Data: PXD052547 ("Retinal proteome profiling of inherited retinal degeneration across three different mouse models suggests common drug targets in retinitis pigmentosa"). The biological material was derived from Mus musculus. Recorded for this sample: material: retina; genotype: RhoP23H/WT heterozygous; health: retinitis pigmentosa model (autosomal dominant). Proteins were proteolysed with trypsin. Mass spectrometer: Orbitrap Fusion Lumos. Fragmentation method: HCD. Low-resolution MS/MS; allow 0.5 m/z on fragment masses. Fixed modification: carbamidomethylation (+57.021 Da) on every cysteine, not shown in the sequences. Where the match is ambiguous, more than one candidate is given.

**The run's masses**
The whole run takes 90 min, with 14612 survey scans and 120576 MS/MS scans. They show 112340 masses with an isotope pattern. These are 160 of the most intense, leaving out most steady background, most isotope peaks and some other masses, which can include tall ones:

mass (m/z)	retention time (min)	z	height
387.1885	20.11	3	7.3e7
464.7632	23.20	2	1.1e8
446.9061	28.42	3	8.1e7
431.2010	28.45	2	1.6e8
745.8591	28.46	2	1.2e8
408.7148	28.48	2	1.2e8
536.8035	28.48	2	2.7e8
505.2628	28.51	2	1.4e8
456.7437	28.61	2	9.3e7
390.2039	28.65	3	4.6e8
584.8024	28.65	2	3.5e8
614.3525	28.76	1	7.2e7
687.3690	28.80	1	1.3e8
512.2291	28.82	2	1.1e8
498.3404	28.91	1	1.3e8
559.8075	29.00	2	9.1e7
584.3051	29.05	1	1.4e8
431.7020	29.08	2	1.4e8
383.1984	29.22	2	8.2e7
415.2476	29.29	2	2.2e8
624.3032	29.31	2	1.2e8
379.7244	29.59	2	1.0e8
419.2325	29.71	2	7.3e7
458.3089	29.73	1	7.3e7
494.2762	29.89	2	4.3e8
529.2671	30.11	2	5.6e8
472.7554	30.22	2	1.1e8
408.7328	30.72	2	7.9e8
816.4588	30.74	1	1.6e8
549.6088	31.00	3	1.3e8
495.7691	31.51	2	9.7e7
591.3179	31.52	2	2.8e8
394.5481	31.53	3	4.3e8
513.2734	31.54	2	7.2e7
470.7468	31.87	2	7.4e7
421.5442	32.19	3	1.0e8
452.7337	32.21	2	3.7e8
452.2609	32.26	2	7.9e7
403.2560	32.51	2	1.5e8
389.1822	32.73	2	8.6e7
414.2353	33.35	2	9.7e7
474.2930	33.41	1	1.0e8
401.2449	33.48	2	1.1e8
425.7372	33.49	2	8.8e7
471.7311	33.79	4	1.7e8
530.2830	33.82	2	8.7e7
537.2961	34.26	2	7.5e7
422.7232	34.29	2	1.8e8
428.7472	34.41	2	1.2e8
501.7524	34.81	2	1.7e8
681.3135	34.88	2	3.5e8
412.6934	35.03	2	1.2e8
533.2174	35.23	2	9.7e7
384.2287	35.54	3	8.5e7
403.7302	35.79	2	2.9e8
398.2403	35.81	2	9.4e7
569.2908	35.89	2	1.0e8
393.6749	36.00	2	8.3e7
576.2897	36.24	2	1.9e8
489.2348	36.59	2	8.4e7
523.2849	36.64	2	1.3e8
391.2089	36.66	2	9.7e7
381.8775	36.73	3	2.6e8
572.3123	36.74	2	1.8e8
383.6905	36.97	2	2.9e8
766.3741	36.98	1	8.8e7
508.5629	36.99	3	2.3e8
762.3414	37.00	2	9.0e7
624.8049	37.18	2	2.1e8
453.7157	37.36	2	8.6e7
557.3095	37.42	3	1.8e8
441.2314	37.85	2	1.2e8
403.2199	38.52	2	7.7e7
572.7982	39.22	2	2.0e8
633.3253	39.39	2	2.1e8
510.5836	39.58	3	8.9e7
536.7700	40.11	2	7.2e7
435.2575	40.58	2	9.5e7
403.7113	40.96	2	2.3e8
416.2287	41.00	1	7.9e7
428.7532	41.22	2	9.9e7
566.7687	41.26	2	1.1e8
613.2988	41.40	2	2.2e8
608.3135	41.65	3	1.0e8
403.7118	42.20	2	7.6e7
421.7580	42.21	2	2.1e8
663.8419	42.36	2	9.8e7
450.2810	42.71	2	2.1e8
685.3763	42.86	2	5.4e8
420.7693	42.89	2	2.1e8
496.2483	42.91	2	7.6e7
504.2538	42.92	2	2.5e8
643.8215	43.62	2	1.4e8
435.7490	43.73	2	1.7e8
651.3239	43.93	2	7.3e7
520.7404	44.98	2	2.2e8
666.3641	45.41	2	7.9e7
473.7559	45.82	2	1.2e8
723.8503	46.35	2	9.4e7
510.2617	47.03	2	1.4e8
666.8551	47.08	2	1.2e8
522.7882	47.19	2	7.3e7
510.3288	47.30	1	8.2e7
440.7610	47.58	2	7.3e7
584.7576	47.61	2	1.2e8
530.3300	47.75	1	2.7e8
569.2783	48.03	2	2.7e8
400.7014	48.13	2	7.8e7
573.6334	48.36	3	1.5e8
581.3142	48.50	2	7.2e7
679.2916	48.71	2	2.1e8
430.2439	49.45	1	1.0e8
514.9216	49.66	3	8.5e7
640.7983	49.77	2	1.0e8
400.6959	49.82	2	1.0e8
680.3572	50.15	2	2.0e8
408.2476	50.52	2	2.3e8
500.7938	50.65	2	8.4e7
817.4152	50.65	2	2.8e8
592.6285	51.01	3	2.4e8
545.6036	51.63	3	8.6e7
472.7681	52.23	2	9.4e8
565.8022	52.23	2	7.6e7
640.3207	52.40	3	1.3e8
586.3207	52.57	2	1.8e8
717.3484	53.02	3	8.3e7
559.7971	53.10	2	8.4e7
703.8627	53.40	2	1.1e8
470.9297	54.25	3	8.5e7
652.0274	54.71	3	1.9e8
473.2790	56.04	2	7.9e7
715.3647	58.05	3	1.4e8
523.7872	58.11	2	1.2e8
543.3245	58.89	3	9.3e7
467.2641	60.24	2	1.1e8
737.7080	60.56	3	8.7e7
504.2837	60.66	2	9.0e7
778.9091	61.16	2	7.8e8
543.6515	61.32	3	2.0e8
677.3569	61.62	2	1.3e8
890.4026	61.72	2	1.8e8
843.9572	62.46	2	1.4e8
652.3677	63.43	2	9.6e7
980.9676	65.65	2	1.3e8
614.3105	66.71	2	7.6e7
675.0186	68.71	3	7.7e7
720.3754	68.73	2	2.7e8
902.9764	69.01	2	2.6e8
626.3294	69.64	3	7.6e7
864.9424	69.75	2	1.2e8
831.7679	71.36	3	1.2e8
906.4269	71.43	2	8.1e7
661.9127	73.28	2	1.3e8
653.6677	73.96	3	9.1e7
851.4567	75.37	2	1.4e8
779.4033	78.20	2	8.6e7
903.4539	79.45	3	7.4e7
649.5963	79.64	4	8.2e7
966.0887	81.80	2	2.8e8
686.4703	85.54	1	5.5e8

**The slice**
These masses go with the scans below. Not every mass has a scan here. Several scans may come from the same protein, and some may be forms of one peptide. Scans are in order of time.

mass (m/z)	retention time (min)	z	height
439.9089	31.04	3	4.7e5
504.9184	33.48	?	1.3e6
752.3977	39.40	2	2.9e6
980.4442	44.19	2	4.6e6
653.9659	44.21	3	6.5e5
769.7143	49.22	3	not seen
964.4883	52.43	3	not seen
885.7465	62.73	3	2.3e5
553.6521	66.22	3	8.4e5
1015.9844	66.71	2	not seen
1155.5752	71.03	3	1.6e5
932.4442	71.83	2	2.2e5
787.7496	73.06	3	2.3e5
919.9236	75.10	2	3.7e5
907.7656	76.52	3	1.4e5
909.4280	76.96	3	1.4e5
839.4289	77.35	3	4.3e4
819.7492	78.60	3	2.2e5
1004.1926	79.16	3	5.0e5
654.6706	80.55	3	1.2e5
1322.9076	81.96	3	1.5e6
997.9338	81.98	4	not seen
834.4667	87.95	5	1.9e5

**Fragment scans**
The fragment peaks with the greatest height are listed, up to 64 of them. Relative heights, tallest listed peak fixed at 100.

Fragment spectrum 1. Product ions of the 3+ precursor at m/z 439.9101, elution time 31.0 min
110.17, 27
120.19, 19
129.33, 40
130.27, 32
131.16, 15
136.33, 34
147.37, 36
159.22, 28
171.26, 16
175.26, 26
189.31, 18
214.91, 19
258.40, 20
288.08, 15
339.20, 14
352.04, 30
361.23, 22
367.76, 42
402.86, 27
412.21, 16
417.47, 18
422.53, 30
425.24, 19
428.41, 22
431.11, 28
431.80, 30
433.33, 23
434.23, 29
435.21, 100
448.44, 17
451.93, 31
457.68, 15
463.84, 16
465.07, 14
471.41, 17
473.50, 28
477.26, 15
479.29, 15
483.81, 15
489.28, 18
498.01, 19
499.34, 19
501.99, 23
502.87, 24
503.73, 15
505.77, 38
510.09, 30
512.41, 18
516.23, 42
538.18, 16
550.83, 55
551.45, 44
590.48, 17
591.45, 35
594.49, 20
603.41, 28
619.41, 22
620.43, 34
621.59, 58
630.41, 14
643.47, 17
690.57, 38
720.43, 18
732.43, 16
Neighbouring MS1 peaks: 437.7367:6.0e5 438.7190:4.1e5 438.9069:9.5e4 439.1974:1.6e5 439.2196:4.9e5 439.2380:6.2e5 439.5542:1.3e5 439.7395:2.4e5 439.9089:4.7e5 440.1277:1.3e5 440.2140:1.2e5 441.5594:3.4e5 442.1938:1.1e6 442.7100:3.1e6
Ion assignments: y1 at 175.26; b6++ at 258.40; y2 at 288.08; prec-H2O+++ at 434.23; b10++ at 451.93; y9++ at 473.50; b11++ at 516.23; y6 at 732.43
Best match: EGADAAAKTSKLR
How sure: 65%
Other contenders: something unlisted (confidence 35%)
Protein: Dynactin subunit 1 (Dctn1, O08788), if the peptide is right

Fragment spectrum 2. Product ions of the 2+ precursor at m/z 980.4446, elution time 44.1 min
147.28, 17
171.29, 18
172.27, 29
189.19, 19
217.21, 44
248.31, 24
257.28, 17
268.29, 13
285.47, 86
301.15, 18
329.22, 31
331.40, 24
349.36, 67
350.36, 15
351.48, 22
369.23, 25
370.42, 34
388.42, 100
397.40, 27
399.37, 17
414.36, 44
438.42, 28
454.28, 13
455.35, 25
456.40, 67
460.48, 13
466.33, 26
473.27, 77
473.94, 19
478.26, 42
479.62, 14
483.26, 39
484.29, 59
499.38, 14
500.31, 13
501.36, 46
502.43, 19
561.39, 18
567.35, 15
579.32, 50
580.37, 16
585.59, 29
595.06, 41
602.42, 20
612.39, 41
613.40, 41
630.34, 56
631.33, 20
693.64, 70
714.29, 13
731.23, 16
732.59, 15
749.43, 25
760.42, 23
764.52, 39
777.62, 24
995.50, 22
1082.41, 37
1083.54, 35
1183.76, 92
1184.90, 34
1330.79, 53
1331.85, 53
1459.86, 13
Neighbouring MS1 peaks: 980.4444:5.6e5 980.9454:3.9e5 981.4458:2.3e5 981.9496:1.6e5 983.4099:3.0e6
Ion assignments: y1 at 147.28; a2 at 189.19; b2 at 217.21; y2 at 248.31; b3 or y3-H2O at 331.40; y3 at 349.36; y3 M+1 at 350.36; b4 at 388.42; y4-H2O at 460.48; y4 at 478.26; b5-H2O at 483.26; b5-NH3 at 484.29; b5 at 501.36; b5 M+1 at 502.43; y5-H2O at 561.39; y5 at 579.32; y5 M+1 at 580.37; a6 at 602.42; b6-H2O at 612.39; b6 at 630.34; b6 M+1 at 631.33; y6 at 693.64; a7 at 749.43; b7-NH3 at 760.42; y7 at 764.52; b7 at 777.62; y10 at 995.50; y11 at 1082.41; y12 at 1183.76; y12 M+1 at 1184.90; y13 at 1330.79; y13 M+1 at 1331.85; y14 at 1459.86
Best match: SENGLEFTSSGSANTETTK
How sure: 99%
Protein: Non-selective voltage-gated ion channel VDAC1 (Vdac1, Q60932)

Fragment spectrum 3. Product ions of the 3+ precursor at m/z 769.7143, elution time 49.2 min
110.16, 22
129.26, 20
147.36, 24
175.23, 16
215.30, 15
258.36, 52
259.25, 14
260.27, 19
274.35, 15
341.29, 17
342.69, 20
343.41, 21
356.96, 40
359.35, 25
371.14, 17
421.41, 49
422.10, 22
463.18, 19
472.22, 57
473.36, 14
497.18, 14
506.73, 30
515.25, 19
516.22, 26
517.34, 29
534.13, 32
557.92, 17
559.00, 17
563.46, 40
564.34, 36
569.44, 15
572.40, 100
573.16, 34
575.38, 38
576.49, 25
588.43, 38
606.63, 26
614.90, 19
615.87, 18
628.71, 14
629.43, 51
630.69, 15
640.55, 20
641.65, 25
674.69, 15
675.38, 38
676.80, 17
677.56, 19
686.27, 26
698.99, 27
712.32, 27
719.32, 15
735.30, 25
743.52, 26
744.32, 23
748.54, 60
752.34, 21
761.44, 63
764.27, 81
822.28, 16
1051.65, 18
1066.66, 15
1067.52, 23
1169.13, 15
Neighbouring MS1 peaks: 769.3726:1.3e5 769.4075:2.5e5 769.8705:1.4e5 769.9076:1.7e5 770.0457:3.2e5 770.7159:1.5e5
Ion assignments: immonium H at 110.16; y1 at 175.23; b6++ at 356.96; b3 at 371.14; b7++ at 421.41; b8++ at 472.22; b9++ at 515.25; y5 at 517.34; b10-H2O++ at 563.46; b10++ at 572.40; b5 at 575.38; y6 at 588.43; y7 at 675.38; b13++ at 743.52; y10 at 1051.65
Best match: RLTGFHETSNINDFSAGVAN[Deamidated]R
How sure: 90%
Protein: Glutamine synthetase (Glul, P15105)

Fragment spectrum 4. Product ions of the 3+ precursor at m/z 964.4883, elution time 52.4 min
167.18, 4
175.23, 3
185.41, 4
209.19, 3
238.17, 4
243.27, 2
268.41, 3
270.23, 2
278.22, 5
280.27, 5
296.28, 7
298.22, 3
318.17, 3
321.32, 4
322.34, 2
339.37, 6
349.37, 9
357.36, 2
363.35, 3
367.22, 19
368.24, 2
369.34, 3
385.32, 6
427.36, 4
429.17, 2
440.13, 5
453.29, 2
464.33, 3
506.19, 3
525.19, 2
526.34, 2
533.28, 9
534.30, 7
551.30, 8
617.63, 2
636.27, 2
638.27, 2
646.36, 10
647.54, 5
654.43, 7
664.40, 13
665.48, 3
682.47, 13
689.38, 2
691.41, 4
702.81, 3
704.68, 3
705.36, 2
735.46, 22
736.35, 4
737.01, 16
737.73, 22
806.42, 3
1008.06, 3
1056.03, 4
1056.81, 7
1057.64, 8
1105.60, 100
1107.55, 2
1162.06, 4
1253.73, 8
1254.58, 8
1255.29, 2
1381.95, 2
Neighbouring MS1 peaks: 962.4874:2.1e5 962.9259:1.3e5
Ion assignments: y1 at 175.23; b2-H2O at 209.19; b3-H2O at 296.28; b4-H2O at 367.22; b4-H2O M+1 at 368.24; b4 at 385.32; b5-H2O at 464.33; b6-H2O at 551.30; b7-H2O at 664.40; b7-H2O M+1 at 665.48; b7 at 682.47; y15++ at 691.41; y7 at 735.46; y7 M+1 at 736.35; y23+++ at 737.73; y8 at 806.42; b21++ at 1008.06; y23++ at 1105.60; y26++ at 1254.58
Best match: EPSAPSIPPPAYQ[Deamidated]SSPAAGHAAAPPTPAPR
How sure: 45%
Other contenders: EPSAPSIPPPAYQSSPAAGHAAAPPTPAPR via the M+1 peak (confidence 30%); something unlisted (confidence 25%)
A deamidated peptide is hard to tell from a heavier isotope of the unmodified one.
Protein: Programmed cell death 6-interacting protein (Pdcd6ip, Q9WU78), if the peptide is right

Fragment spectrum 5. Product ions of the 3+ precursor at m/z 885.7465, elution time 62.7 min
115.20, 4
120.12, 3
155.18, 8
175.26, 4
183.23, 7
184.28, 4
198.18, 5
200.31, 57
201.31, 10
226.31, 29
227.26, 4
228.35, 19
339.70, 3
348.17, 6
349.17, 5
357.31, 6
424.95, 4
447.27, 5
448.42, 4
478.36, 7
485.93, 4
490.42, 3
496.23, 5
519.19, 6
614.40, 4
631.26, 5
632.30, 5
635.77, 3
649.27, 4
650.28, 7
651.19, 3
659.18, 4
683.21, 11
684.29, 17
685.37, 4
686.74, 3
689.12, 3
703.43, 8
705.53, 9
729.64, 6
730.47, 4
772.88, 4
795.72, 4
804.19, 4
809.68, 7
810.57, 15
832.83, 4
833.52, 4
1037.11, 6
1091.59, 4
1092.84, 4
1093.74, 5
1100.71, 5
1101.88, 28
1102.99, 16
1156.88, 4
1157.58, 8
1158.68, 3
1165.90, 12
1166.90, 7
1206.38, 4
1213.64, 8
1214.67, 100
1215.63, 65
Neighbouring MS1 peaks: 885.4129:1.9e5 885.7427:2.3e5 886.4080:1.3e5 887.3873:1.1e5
Ion assignments: immonium F at 120.12; y1 at 175.26; a2 at 200.31; b2 at 228.35; y4 at 490.42; y18++ at 1101.88; y19++ at 1165.90; y20++ at 1214.67
Best match: NIPQMSFDDTEREPEQTFSLN[Deamidated]R
How sure: 15%
Other contenders: NIPQMSFDDTEREPEQTFSLNR via the M+1 peak (confidence 10%); something unlisted (confidence 75%)
Protein: PITH domain-containing protein 1 (Pithd1, Q8BWR2), if the peptide is right

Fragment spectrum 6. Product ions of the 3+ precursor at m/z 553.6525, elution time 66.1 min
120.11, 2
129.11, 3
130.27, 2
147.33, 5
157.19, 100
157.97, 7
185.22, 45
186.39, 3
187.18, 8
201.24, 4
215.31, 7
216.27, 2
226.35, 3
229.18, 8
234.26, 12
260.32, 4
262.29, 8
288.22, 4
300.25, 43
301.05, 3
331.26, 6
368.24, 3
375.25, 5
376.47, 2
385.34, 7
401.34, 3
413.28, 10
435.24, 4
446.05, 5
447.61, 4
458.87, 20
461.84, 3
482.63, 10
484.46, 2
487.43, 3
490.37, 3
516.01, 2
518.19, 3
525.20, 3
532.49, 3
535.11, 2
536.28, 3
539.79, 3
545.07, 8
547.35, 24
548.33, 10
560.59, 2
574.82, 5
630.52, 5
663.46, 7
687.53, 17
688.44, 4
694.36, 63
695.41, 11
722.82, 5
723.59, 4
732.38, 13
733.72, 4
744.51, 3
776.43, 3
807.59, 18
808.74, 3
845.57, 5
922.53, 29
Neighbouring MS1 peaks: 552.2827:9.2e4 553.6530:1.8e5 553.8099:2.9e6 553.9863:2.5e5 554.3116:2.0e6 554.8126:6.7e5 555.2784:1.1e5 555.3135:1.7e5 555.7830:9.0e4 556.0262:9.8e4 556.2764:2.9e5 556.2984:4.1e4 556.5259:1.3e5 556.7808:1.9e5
Ion assignments: a1 at 129.11; y1-H2O at 157.19; y2 at 288.22; y3 at 401.34; b8++ at 458.87; y12++ at 694.36; b7 at 845.57
Best match: RDQM[Oxidation]IKGAIEVLIR via the M+1 peak
How sure: 35%
Other contenders: something unlisted (confidence 65%)
Protein: RNA-binding protein 25 (Rbm25, B2RY56), if the peptide is right

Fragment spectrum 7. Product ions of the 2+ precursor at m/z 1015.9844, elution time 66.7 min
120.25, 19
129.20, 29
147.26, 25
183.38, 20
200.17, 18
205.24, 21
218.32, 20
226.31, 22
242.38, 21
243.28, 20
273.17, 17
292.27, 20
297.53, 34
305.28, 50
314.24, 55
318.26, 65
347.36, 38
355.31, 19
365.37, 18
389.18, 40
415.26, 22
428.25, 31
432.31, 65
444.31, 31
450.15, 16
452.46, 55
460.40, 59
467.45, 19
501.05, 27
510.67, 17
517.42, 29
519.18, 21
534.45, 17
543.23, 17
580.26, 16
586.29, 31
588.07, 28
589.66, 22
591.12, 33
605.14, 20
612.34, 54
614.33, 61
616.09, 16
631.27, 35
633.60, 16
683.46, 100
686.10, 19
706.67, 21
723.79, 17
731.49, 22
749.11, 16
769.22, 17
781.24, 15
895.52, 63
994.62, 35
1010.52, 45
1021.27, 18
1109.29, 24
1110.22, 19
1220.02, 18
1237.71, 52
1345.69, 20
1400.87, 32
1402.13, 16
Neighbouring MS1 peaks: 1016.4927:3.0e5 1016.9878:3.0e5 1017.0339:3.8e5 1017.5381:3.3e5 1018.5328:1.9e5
Ion assignments: y1-H2O at 129.20; y1 at 147.26; y2-H2O at 200.17; b2 at 205.24; y2 at 218.32; y3 at 305.28; b3 at 318.26; b4 at 389.18; a5 at 432.31; y4 at 452.46; b5 at 460.40; y5 at 612.34; y6 at 683.46; y8 at 895.52; y9 at 1010.52; y11 at 1237.71; y12 at 1400.87
Best match: FGIAAK[Carbamyl]YQVDPDACFSAK
How sure: 90%
Protein: Non-selective voltage-gated ion channel VDAC1 (Vdac1, Q60932)

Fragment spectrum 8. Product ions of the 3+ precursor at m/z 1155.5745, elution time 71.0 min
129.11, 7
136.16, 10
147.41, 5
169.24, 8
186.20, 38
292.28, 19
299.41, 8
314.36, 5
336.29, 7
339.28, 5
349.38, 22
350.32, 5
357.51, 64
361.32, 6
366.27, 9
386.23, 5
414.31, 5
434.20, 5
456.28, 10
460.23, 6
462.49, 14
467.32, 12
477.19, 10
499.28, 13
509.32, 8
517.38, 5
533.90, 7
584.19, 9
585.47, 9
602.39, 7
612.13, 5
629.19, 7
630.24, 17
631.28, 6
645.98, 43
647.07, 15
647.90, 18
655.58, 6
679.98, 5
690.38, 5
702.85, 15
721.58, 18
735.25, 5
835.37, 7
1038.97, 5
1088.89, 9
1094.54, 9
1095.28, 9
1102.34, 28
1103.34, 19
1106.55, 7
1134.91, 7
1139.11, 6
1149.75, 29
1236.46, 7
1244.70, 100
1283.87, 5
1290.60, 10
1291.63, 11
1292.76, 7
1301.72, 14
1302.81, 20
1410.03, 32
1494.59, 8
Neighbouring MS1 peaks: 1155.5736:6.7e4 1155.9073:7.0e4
Ion assignments: y1-H2O at 129.11; immonium Y at 136.16; b2-NH3 at 169.24; b2 at 186.20; y3-H2O at 339.28; b3 at 349.38; b3 M+1 at 350.32; y3 at 357.51; y6++ at 361.32; y4 at 456.28; b4-NH3 at 460.23; b4 at 477.19; b5-NH3 at 517.38; y5 at 584.19; b6-NH3 at 630.24; b6-NH3 M+1 at 631.28; y12++ at 702.85; y6 at 721.58; y18++ at 1038.97; y20++ at 1139.11; prec-H2O+++ at 1149.75; y22++ at 1244.70; y11 at 1291.63; y11 M+1 at 1292.76; y25++ at 1410.03
Best match: GQYQGLSQDPNSLSNLDQDLPNN[Deamidated]MIHQVPIK
How sure: 25%
Other contenders: GQYQGLSQDPNSLSNLDQDLPN[Deamidated]NMIHQVPIK (confidence 25%); GQYQGLSQDPNSLSN[Deamidated]LDQDLPNNMIHQVPIK (confidence 15%); GQYQGLSQDPNSLSNLDQ[Deamidated]DLPNNMIHQVPIK (confidence 10%); something unlisted (confidence 25%)
Too few site-determining ions to place the modification firmly.
Protein: UDP-glucose:glycoprotein glucosyltransferase 1 (Uggt1, Q6P5E4), if the peptide is right

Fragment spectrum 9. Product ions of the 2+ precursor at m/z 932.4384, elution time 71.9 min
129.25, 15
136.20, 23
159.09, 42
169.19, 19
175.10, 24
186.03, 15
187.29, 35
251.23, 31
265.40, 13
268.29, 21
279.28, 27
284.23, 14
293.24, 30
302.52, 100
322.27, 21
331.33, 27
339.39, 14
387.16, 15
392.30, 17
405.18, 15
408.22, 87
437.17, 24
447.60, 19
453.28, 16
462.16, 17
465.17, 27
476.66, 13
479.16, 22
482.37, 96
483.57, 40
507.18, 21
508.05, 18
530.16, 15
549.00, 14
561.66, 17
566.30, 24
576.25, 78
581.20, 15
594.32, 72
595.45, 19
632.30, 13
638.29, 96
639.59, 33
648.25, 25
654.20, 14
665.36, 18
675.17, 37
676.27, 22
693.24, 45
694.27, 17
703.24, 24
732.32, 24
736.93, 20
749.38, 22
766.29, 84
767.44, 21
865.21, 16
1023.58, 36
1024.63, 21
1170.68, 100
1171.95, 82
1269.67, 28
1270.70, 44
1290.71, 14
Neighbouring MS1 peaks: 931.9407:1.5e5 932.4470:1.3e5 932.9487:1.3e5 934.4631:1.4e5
Ion assignments: immonium Y at 136.20; a2 at 159.09; b2-H2O at 169.19; y1 at 175.10; b2 at 187.29; b3-H2O at 284.23; y2 at 322.27; a4 at 437.17; b4 or y3-NH3 at 465.17; y3 at 482.37; a5 at 566.30; b5-H2O at 576.25; y4 at 581.20; b5 at 594.32; b5 M+1 at 595.45; y5 at 638.29; a6 at 665.36; b6 at 693.24; b6 M+1 at 694.27; y6-NH3 at 749.38; y6 at 766.29; y6 M+1 at 767.44; y9 at 1023.58; y9 M+1 at 1024.63; y10 at 1170.68; y11 at 1269.67
Best match: SVDYEVFGTVQGVCFR via the M+1 peak
How sure: 90%
Protein: Acylphosphatase-2 (Acyp2, P56375)

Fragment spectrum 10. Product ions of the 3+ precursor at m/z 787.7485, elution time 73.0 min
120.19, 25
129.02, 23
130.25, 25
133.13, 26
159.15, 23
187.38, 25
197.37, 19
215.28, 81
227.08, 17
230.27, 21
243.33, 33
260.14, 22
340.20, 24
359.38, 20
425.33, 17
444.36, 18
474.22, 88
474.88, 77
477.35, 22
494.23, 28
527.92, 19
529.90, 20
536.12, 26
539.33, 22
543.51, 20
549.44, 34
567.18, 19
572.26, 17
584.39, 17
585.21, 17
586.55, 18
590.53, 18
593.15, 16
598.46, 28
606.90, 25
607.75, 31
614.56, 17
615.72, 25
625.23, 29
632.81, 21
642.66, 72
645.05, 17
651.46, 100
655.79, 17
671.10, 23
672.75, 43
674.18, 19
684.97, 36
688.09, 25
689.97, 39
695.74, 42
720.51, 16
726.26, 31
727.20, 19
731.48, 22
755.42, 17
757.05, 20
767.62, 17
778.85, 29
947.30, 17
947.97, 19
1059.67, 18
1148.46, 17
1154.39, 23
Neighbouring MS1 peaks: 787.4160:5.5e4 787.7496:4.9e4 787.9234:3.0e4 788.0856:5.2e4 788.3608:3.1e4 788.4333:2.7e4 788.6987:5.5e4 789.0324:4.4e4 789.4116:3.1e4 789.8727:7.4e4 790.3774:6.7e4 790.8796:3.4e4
Ion assignments: a2 at 215.28; b2 at 243.33; y2 at 260.14; b3-H2O at 340.20; y8++ at 474.22; y4-NH3 or b8-H2O++ at 477.35; y4 at 494.23; b10-H2O++ at 598.46; b10++ at 607.75; y12++ at 695.74; y18++ at 1059.67
Best match: ELDLEENKLESLPNEIAYLK via the M+1 peak
How sure: 25%
Other contenders: something unlisted (confidence 75%)
Protein: Leucine-rich repeat protein SHOC-2 (Shoc2, O88520), if the peptide is right

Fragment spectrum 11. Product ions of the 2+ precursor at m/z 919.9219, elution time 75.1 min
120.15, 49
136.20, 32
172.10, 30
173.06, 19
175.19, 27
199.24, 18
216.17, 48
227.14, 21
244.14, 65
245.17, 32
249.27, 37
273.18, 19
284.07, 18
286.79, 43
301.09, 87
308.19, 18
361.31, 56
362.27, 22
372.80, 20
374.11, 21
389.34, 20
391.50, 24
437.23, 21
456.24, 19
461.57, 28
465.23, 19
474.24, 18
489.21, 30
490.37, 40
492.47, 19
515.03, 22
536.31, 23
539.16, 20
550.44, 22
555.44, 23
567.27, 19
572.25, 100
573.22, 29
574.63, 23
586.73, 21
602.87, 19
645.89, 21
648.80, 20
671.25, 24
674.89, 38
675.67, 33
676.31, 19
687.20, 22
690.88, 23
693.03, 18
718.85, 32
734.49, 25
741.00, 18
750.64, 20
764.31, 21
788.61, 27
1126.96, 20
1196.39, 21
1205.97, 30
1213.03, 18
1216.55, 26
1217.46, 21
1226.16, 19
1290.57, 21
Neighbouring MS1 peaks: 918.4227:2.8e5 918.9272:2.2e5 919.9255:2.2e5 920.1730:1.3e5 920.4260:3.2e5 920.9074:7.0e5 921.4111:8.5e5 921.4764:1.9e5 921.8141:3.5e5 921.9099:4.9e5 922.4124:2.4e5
Ion assignments: immonium F at 120.15; y1 at 175.19; a3 at 301.09; b4 at 489.21
Best match: DGRCNIEFGNVDAQSR via the M+1 peak
How sure: 25%
Other contenders: something unlisted (confidence 75%)
Protein: ATP-sensitive inward rectifier potassium channel 1 (Kcnj1, O88335), if the peptide is right

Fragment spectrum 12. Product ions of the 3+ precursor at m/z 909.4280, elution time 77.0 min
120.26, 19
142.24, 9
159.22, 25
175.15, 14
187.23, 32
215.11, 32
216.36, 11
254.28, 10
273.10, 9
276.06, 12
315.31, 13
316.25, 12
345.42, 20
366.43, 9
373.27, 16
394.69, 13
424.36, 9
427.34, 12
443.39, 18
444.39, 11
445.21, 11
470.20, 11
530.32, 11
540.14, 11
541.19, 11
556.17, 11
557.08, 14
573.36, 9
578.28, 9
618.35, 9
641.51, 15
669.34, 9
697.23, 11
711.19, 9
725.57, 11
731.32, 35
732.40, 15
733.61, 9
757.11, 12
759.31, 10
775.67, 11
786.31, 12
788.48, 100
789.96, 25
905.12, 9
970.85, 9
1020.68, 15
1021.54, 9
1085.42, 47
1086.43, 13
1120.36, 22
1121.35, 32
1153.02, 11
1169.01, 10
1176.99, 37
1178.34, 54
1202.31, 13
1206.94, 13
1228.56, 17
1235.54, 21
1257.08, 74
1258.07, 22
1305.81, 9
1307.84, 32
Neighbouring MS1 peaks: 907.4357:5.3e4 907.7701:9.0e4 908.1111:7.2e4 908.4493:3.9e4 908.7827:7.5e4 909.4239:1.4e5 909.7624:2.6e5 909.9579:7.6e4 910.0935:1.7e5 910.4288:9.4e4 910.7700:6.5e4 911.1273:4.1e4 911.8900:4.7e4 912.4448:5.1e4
Ion assignments: immonium F at 120.26; immonium W at 159.22; y1 at 175.15; a2 at 187.23; b2 at 215.11; b3-H2O at 254.28; y3 at 345.42; y6++ at 366.43; b4 at 373.27; y7++ at 394.69; b5-NH3 at 470.20; a6 at 530.32; b7-H2O at 669.34; y6 at 731.32; y6 M+1 at 732.40; b8 at 786.31; y7 at 788.48; y16++ at 970.85; y17++ at 1020.68; y18++ or b11 at 1085.42; y21++ at 1228.56
Best match: ITGTNAEVMPAQWEFQIGPCEGIR, carrying a sodium ion in place of a proton (+21.982 Da) at an undetermined site
How sure: 90%
Protein: Glutamine synthetase (Glul, P15105)

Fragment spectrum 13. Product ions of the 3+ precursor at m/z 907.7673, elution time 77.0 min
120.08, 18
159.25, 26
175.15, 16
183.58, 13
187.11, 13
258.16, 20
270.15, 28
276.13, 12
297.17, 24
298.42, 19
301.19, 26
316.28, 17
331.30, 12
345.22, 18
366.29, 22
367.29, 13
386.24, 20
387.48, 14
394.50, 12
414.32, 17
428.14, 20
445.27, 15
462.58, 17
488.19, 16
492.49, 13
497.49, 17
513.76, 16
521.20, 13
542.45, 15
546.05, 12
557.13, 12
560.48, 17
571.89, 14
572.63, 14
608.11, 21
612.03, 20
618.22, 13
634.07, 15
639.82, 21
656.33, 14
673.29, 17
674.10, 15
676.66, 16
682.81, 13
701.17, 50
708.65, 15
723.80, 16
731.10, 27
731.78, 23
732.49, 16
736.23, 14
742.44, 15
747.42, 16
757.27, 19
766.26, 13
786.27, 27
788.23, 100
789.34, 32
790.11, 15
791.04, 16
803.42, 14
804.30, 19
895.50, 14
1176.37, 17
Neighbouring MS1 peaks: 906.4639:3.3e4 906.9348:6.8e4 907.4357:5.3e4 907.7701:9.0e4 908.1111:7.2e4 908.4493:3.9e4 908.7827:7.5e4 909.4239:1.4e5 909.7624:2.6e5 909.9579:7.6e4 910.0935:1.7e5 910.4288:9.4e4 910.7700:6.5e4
Ion assignments: -
Best match: none found

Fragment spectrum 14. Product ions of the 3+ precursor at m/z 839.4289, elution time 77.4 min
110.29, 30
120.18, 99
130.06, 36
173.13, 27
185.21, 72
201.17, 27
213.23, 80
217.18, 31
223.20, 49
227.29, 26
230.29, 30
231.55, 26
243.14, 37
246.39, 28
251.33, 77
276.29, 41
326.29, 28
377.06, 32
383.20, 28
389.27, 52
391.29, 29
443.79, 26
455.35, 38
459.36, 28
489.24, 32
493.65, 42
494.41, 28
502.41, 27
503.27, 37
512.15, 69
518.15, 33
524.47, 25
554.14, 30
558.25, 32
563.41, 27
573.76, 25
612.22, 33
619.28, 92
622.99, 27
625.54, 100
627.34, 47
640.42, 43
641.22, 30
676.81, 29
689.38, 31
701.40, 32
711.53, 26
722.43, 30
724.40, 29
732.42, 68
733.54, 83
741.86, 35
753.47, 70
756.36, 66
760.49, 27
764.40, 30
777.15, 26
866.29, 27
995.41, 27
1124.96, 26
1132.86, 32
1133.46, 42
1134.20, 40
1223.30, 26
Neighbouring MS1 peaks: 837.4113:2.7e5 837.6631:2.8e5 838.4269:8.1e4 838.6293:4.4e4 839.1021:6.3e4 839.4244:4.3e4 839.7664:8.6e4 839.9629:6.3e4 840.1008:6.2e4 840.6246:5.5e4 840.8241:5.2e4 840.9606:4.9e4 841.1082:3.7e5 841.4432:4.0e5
Ion assignments: immonium F at 120.18; a2 at 223.20; y2 at 246.39; b2 at 251.33; y3 at 383.20; y4 at 512.15; y10++ at 619.28; y5 at 625.54; b5 at 627.34; b10++ at 640.42; y6 at 753.47; b6 or y18+++ at 756.36; y7 at 866.29; y8 or y16++ at 995.41; y18++ at 1133.46
Best match: HLNYVEFTQFLQ[Deamidated]ELQLEHAR
How sure: 55%
Other contenders: HLNYVEFTQFLQELQLEHAR via the M+1 peak (confidence 40%); HLNYVEFTQ[Deamidated]FLQELQLEHAR (confidence 5%)
Protein: Electrogenic aspartate/glutamate antiporter SLC25A12, mitochondrial (Slc25a12, Q8BH59)

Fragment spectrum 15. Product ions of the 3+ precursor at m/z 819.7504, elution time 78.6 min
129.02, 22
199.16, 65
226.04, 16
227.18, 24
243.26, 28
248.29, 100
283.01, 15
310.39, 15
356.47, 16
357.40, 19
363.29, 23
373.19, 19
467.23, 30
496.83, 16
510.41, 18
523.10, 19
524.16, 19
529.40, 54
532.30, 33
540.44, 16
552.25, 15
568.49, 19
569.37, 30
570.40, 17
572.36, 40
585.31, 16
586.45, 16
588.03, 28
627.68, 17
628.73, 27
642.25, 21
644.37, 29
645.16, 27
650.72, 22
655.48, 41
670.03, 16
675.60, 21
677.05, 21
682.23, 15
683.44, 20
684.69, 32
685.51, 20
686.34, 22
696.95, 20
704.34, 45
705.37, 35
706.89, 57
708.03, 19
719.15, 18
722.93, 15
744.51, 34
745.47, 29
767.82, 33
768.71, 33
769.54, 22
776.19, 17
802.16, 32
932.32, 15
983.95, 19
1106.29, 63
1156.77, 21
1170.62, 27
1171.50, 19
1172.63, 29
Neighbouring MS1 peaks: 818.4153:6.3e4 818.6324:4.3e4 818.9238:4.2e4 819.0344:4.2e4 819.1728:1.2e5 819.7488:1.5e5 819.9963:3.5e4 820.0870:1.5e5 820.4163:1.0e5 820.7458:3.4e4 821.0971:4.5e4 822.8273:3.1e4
Ion assignments: a2 at 199.16; b2 at 227.18; y2 at 248.29; y3 at 363.29; y4 at 510.41; b10++ at 529.40; a5 at 540.44; b5 at 568.49; y10++ at 588.03; y11++ at 644.37; b6 at 655.48; y6-H2O at 686.34; y6 at 704.34; b13++ at 706.89; y20+++ at 744.51; y8 at 932.32; b11 at 1170.62; b11 M+1 at 1171.50; y21++ at 1172.63
Best match: LLFGHSTEGDILELIDGHFDTK
How sure: 99%
Protein: Enolase-phosphatase E1 (Enoph1, Q8BGB7)

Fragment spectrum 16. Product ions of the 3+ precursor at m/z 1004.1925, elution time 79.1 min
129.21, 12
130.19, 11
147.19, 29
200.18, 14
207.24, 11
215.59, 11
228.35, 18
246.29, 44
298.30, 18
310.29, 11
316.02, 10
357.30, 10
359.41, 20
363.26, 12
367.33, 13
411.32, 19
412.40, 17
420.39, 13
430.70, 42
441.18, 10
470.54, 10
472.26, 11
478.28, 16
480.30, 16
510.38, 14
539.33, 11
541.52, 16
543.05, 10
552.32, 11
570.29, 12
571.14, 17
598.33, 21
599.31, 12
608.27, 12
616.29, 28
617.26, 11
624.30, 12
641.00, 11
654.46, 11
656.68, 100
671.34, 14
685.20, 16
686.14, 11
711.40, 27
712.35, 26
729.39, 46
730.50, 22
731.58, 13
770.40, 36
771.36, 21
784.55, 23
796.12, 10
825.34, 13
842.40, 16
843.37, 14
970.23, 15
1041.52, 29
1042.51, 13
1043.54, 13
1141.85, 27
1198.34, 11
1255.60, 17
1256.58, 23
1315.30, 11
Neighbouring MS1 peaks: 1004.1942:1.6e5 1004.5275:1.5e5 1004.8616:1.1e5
Ion assignments: y1 at 147.19; y2 at 246.29; y3 at 359.41; b3 at 363.26; b6-H2O at 598.33; b6 at 616.29; b6 M+1 at 617.26; y6 at 656.68; b7-H2O at 711.40; b7 at 729.39; b7 M+1 at 730.50; y7 at 770.40; y7 M+1 at 771.36; b8 at 842.40; y10 at 1041.52; y10 M+1 at 1042.51; y12 at 1255.60
Best match: SFQGPVLIGSAQGGVNIEDVAAENPEAIVK via the M+1 peak
How sure: 70%
Other contenders: SFQGPVLIGSAQGGVN[Deamidated]IEDVAAENPEAIVK (confidence 10%); SFQGPVLIGSAQ[Deamidated]GGVNIEDVAAENPEAIVK (confidence 5%); something unlisted (confidence 15%)
Protein: Succinate--CoA ligase [ADP-forming] subunit beta, mitochondrial (Sucla2, Q9Z2I9)

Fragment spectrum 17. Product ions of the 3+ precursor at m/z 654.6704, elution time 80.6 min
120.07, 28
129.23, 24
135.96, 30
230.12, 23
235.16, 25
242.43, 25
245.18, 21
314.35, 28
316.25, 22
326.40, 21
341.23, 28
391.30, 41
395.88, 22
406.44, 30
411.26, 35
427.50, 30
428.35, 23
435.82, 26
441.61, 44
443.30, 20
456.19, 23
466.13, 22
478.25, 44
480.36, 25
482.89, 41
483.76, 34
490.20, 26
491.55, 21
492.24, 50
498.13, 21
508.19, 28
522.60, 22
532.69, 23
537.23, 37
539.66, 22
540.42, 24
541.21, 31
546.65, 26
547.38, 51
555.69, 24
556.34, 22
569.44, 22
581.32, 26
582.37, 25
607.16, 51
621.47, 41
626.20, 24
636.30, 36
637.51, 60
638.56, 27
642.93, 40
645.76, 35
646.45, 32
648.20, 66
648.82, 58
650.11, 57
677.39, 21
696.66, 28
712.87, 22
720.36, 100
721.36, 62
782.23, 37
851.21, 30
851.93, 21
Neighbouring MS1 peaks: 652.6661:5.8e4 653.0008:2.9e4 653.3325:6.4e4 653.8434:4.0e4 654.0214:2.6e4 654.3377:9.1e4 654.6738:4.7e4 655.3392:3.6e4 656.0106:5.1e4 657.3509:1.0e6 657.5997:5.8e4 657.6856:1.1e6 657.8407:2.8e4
Ion assignments: -
Best match: unidentified

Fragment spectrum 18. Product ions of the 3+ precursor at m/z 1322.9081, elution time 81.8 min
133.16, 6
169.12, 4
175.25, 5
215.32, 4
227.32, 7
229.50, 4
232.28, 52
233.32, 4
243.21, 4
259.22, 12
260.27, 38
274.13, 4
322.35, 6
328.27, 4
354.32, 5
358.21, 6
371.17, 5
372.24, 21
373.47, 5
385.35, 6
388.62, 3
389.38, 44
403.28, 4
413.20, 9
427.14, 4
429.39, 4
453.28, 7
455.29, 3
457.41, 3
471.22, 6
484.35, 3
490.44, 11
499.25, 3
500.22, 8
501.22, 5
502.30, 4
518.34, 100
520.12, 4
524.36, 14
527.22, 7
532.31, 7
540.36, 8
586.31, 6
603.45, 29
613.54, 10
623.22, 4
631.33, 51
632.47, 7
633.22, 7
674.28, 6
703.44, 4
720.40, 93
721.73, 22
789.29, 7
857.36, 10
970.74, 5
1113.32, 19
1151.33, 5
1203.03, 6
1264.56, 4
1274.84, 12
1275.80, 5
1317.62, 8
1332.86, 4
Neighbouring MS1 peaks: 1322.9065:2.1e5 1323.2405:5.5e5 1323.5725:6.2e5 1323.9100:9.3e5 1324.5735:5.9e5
Ion assignments: a1 at 133.16; y1 at 175.25; y3++ at 227.32; a2 at 232.28; b2 at 260.27; y2 at 322.35; b3-H2O at 371.17; b3-NH3 at 372.24; b3 at 389.38; y3 at 453.28; b4-H2O at 500.22; b4 at 518.34; y4 at 524.36; a5 at 603.45; b5 at 631.33; b5 M+1 at 632.47; y6-NH3 at 703.44; y6 at 720.40; b7 or y7 at 857.36; b19-H2O++ or y29+++ at 1113.32; y10 at 1264.56; y23++ at 1274.84
Best match: CVEELPEWNFDGSSTFQSEGSNSDMYLHPVAMFR
How sure: 90%
Protein: Glutamine synthetase (Glul, P15105)

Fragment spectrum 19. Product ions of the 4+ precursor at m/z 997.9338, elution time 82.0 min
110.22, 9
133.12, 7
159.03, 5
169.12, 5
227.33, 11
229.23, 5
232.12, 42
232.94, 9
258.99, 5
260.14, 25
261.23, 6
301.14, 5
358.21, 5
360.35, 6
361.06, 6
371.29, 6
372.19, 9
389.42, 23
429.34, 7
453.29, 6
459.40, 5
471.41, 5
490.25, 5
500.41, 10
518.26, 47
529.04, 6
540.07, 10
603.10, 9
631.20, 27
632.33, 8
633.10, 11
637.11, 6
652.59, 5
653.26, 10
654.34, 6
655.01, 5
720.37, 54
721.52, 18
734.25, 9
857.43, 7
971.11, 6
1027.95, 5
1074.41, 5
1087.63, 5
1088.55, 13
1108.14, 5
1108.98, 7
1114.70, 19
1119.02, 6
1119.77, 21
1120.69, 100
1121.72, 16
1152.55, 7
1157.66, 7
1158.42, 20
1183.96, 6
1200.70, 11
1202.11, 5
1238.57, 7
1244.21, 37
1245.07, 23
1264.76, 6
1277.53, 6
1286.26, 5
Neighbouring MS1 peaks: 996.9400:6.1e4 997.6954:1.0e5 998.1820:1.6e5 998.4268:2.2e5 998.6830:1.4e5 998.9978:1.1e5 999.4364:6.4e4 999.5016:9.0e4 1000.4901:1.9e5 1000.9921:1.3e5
Ion assignments: immonium H at 110.22; a1 at 133.12; immonium W at 159.03; y3++ at 227.33; a2 at 232.12; b2 at 260.14; b3-NH3 at 372.19; y3 at 453.29; a4 at 490.25; b4 at 518.26; b5 at 631.20; b5 M+1 at 632.33; y10++ at 633.10; y6 at 720.37; y6 M+1 at 721.52; y17++ at 971.11; y19++ at 1108.98; b9 at 1157.66; y32+++ at 1244.21; y10 at 1264.76
Best match: CVEELPEWNFDGSSTFQSEGSNSDMYLHPVAMFR and a sodium ion in place of a proton (+21.982 Da), position not fixed by the fragments
How sure: 40%
Other contenders: something unlisted (confidence 60%)
Protein: Glutamine synthetase (Glul, P15105), if the peptide is right

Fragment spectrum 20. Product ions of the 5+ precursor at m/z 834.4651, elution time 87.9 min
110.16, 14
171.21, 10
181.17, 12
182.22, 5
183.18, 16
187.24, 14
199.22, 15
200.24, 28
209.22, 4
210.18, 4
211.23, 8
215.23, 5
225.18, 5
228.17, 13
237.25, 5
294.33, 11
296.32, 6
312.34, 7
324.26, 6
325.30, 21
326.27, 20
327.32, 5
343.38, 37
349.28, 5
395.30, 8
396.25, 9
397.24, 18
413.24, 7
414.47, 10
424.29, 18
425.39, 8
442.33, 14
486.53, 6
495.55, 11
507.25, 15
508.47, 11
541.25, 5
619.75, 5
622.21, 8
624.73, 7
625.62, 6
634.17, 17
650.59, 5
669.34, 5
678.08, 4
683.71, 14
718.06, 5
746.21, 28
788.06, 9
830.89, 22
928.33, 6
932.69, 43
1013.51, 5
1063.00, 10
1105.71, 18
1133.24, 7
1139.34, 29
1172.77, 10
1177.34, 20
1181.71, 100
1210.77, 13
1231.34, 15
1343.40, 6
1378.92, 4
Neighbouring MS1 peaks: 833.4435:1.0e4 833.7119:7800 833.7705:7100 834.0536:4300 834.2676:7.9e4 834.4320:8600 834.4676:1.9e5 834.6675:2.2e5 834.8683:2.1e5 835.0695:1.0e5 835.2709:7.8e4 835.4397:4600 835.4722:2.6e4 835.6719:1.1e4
Ion assignments: immonium H at 110.16; a2 at 200.24; b2-H2O at 210.18; b2-NH3 at 211.23; b2 at 228.17; b3-H2O at 325.30; b3 at 343.38; y3 at 349.28; b4-H2O at 424.29; b4 at 442.33; y9++ at 495.55; y5 at 507.25; y6 at 622.21; prec-H2O^5 at 830.89; y30+++ at 1063.00; y32+++ at 1105.71; y21++ at 1133.24; y22-H2O++ at 1172.77; y34+++ or b34-H2O+++ at 1177.34; y22++ at 1181.71; y35+++ at 1210.77; y23++ at 1231.34; y25++ at 1343.40; y26++ at 1378.92
Best match: QVDVPTLTGAFGILASHVPTLQ[Deamidated]VLRPGLVVVHTEDGTTTK
How sure: 75%
Other contenders: something unlisted (confidence 25%)
Protein: ATP synthase F(1) complex subunit delta, mitochondrial (Atp5f1d, Q9D3D9), if the peptide is right

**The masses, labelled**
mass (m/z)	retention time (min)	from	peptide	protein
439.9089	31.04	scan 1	EGADAAAKTSKLR (uncertain)	Dctn1, if the peptide is right
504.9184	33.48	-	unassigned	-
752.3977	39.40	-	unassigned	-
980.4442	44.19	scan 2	SENGLEFTSSGSANTETTK	Vdac1
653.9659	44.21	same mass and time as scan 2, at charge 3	SENGLEFTSSGSANTETTK	Vdac1
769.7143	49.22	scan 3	RLTGFHETSNINDFSAGVAN[Deamidated]R	Glul
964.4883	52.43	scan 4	EPSAPSIPPPAYQ[Deamidated]SSPAAGHAAAPPTPAPR (only a guess)	Pdcd6ip, if the peptide is right
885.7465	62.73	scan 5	NIPQMSFDDTEREPEQTFSLN[Deamidated]R (only a guess)	Pithd1, if the peptide is right
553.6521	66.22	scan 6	RDQM[Oxidation]IKGAIEVLIR via the M+1 peak (only a guess)	Rbm25, if the peptide is right
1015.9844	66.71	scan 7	FGIAAK[Carbamyl]YQVDPDACFSAK	Vdac1
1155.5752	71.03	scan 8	GQYQGLSQDPNSLSNLDQDLPNN[Deamidated]MIHQVPIK (only a guess)	Uggt1, if the peptide is right
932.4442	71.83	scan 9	SVDYEVFGTVQGVCFR via the M+1 peak	Acyp2
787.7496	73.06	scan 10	ELDLEENKLESLPNEIAYLK via the M+1 peak (only a guess)	Shoc2, if the peptide is right
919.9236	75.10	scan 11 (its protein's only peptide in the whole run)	DGRCNIEFGNVDAQSR via the M+1 peak (only a guess)	Kcnj1, if the peptide is right (rests on one peptide)
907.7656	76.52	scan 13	unassigned	-
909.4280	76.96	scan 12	ITGTNAEVMPAQWEFQIGPCEGIR and a sodium ion in place of a proton (+21.982 Da), position not fixed by the fragments	Glul
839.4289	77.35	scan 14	HLNYVEFTQFLQ[Deamidated]ELQLEHAR (modification uncertain)	Slc25a12
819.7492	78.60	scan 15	LLFGHSTEGDILELIDGHFDTK	Enoph1
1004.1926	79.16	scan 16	SFQGPVLIGSAQGGVNIEDVAAENPEAIVK via the M+1 peak (modification uncertain)	Sucla2
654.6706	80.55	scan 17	unassigned	-
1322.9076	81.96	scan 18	CVEELPEWNFDGSSTFQSEGSNSDMYLHPVAMFR	Glul
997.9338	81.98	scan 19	CVEELPEWNFDGSSTFQSEGSNSDMYLHPVAMFR and a sodium ion in place of a proton (+21.982 Da), position not fixed by the fragments (only a guess)	Glul, if the peptide is right
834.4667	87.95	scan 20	QVDVPTLTGAFGILASHVPTLQ[Deamidated]VLRPGLVVVHTEDGTTTK (uncertain)	Atp5f1d, if the peptide is right

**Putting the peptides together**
- Scans 2 and 7: 2 peptides of Non-selective voltage-gated ion channel VDAC1 (Vdac1, Q60932). These scans cover residues 48-66 and 232-249 of its 296 residues.
- Scans 3, 12 and 18: 3 peptides of Glutamine synthetase (Glul, P15105). These scans cover residues 53-86, 190-213 and 299-319 of its 373 residues. Scan 19 may belong here too.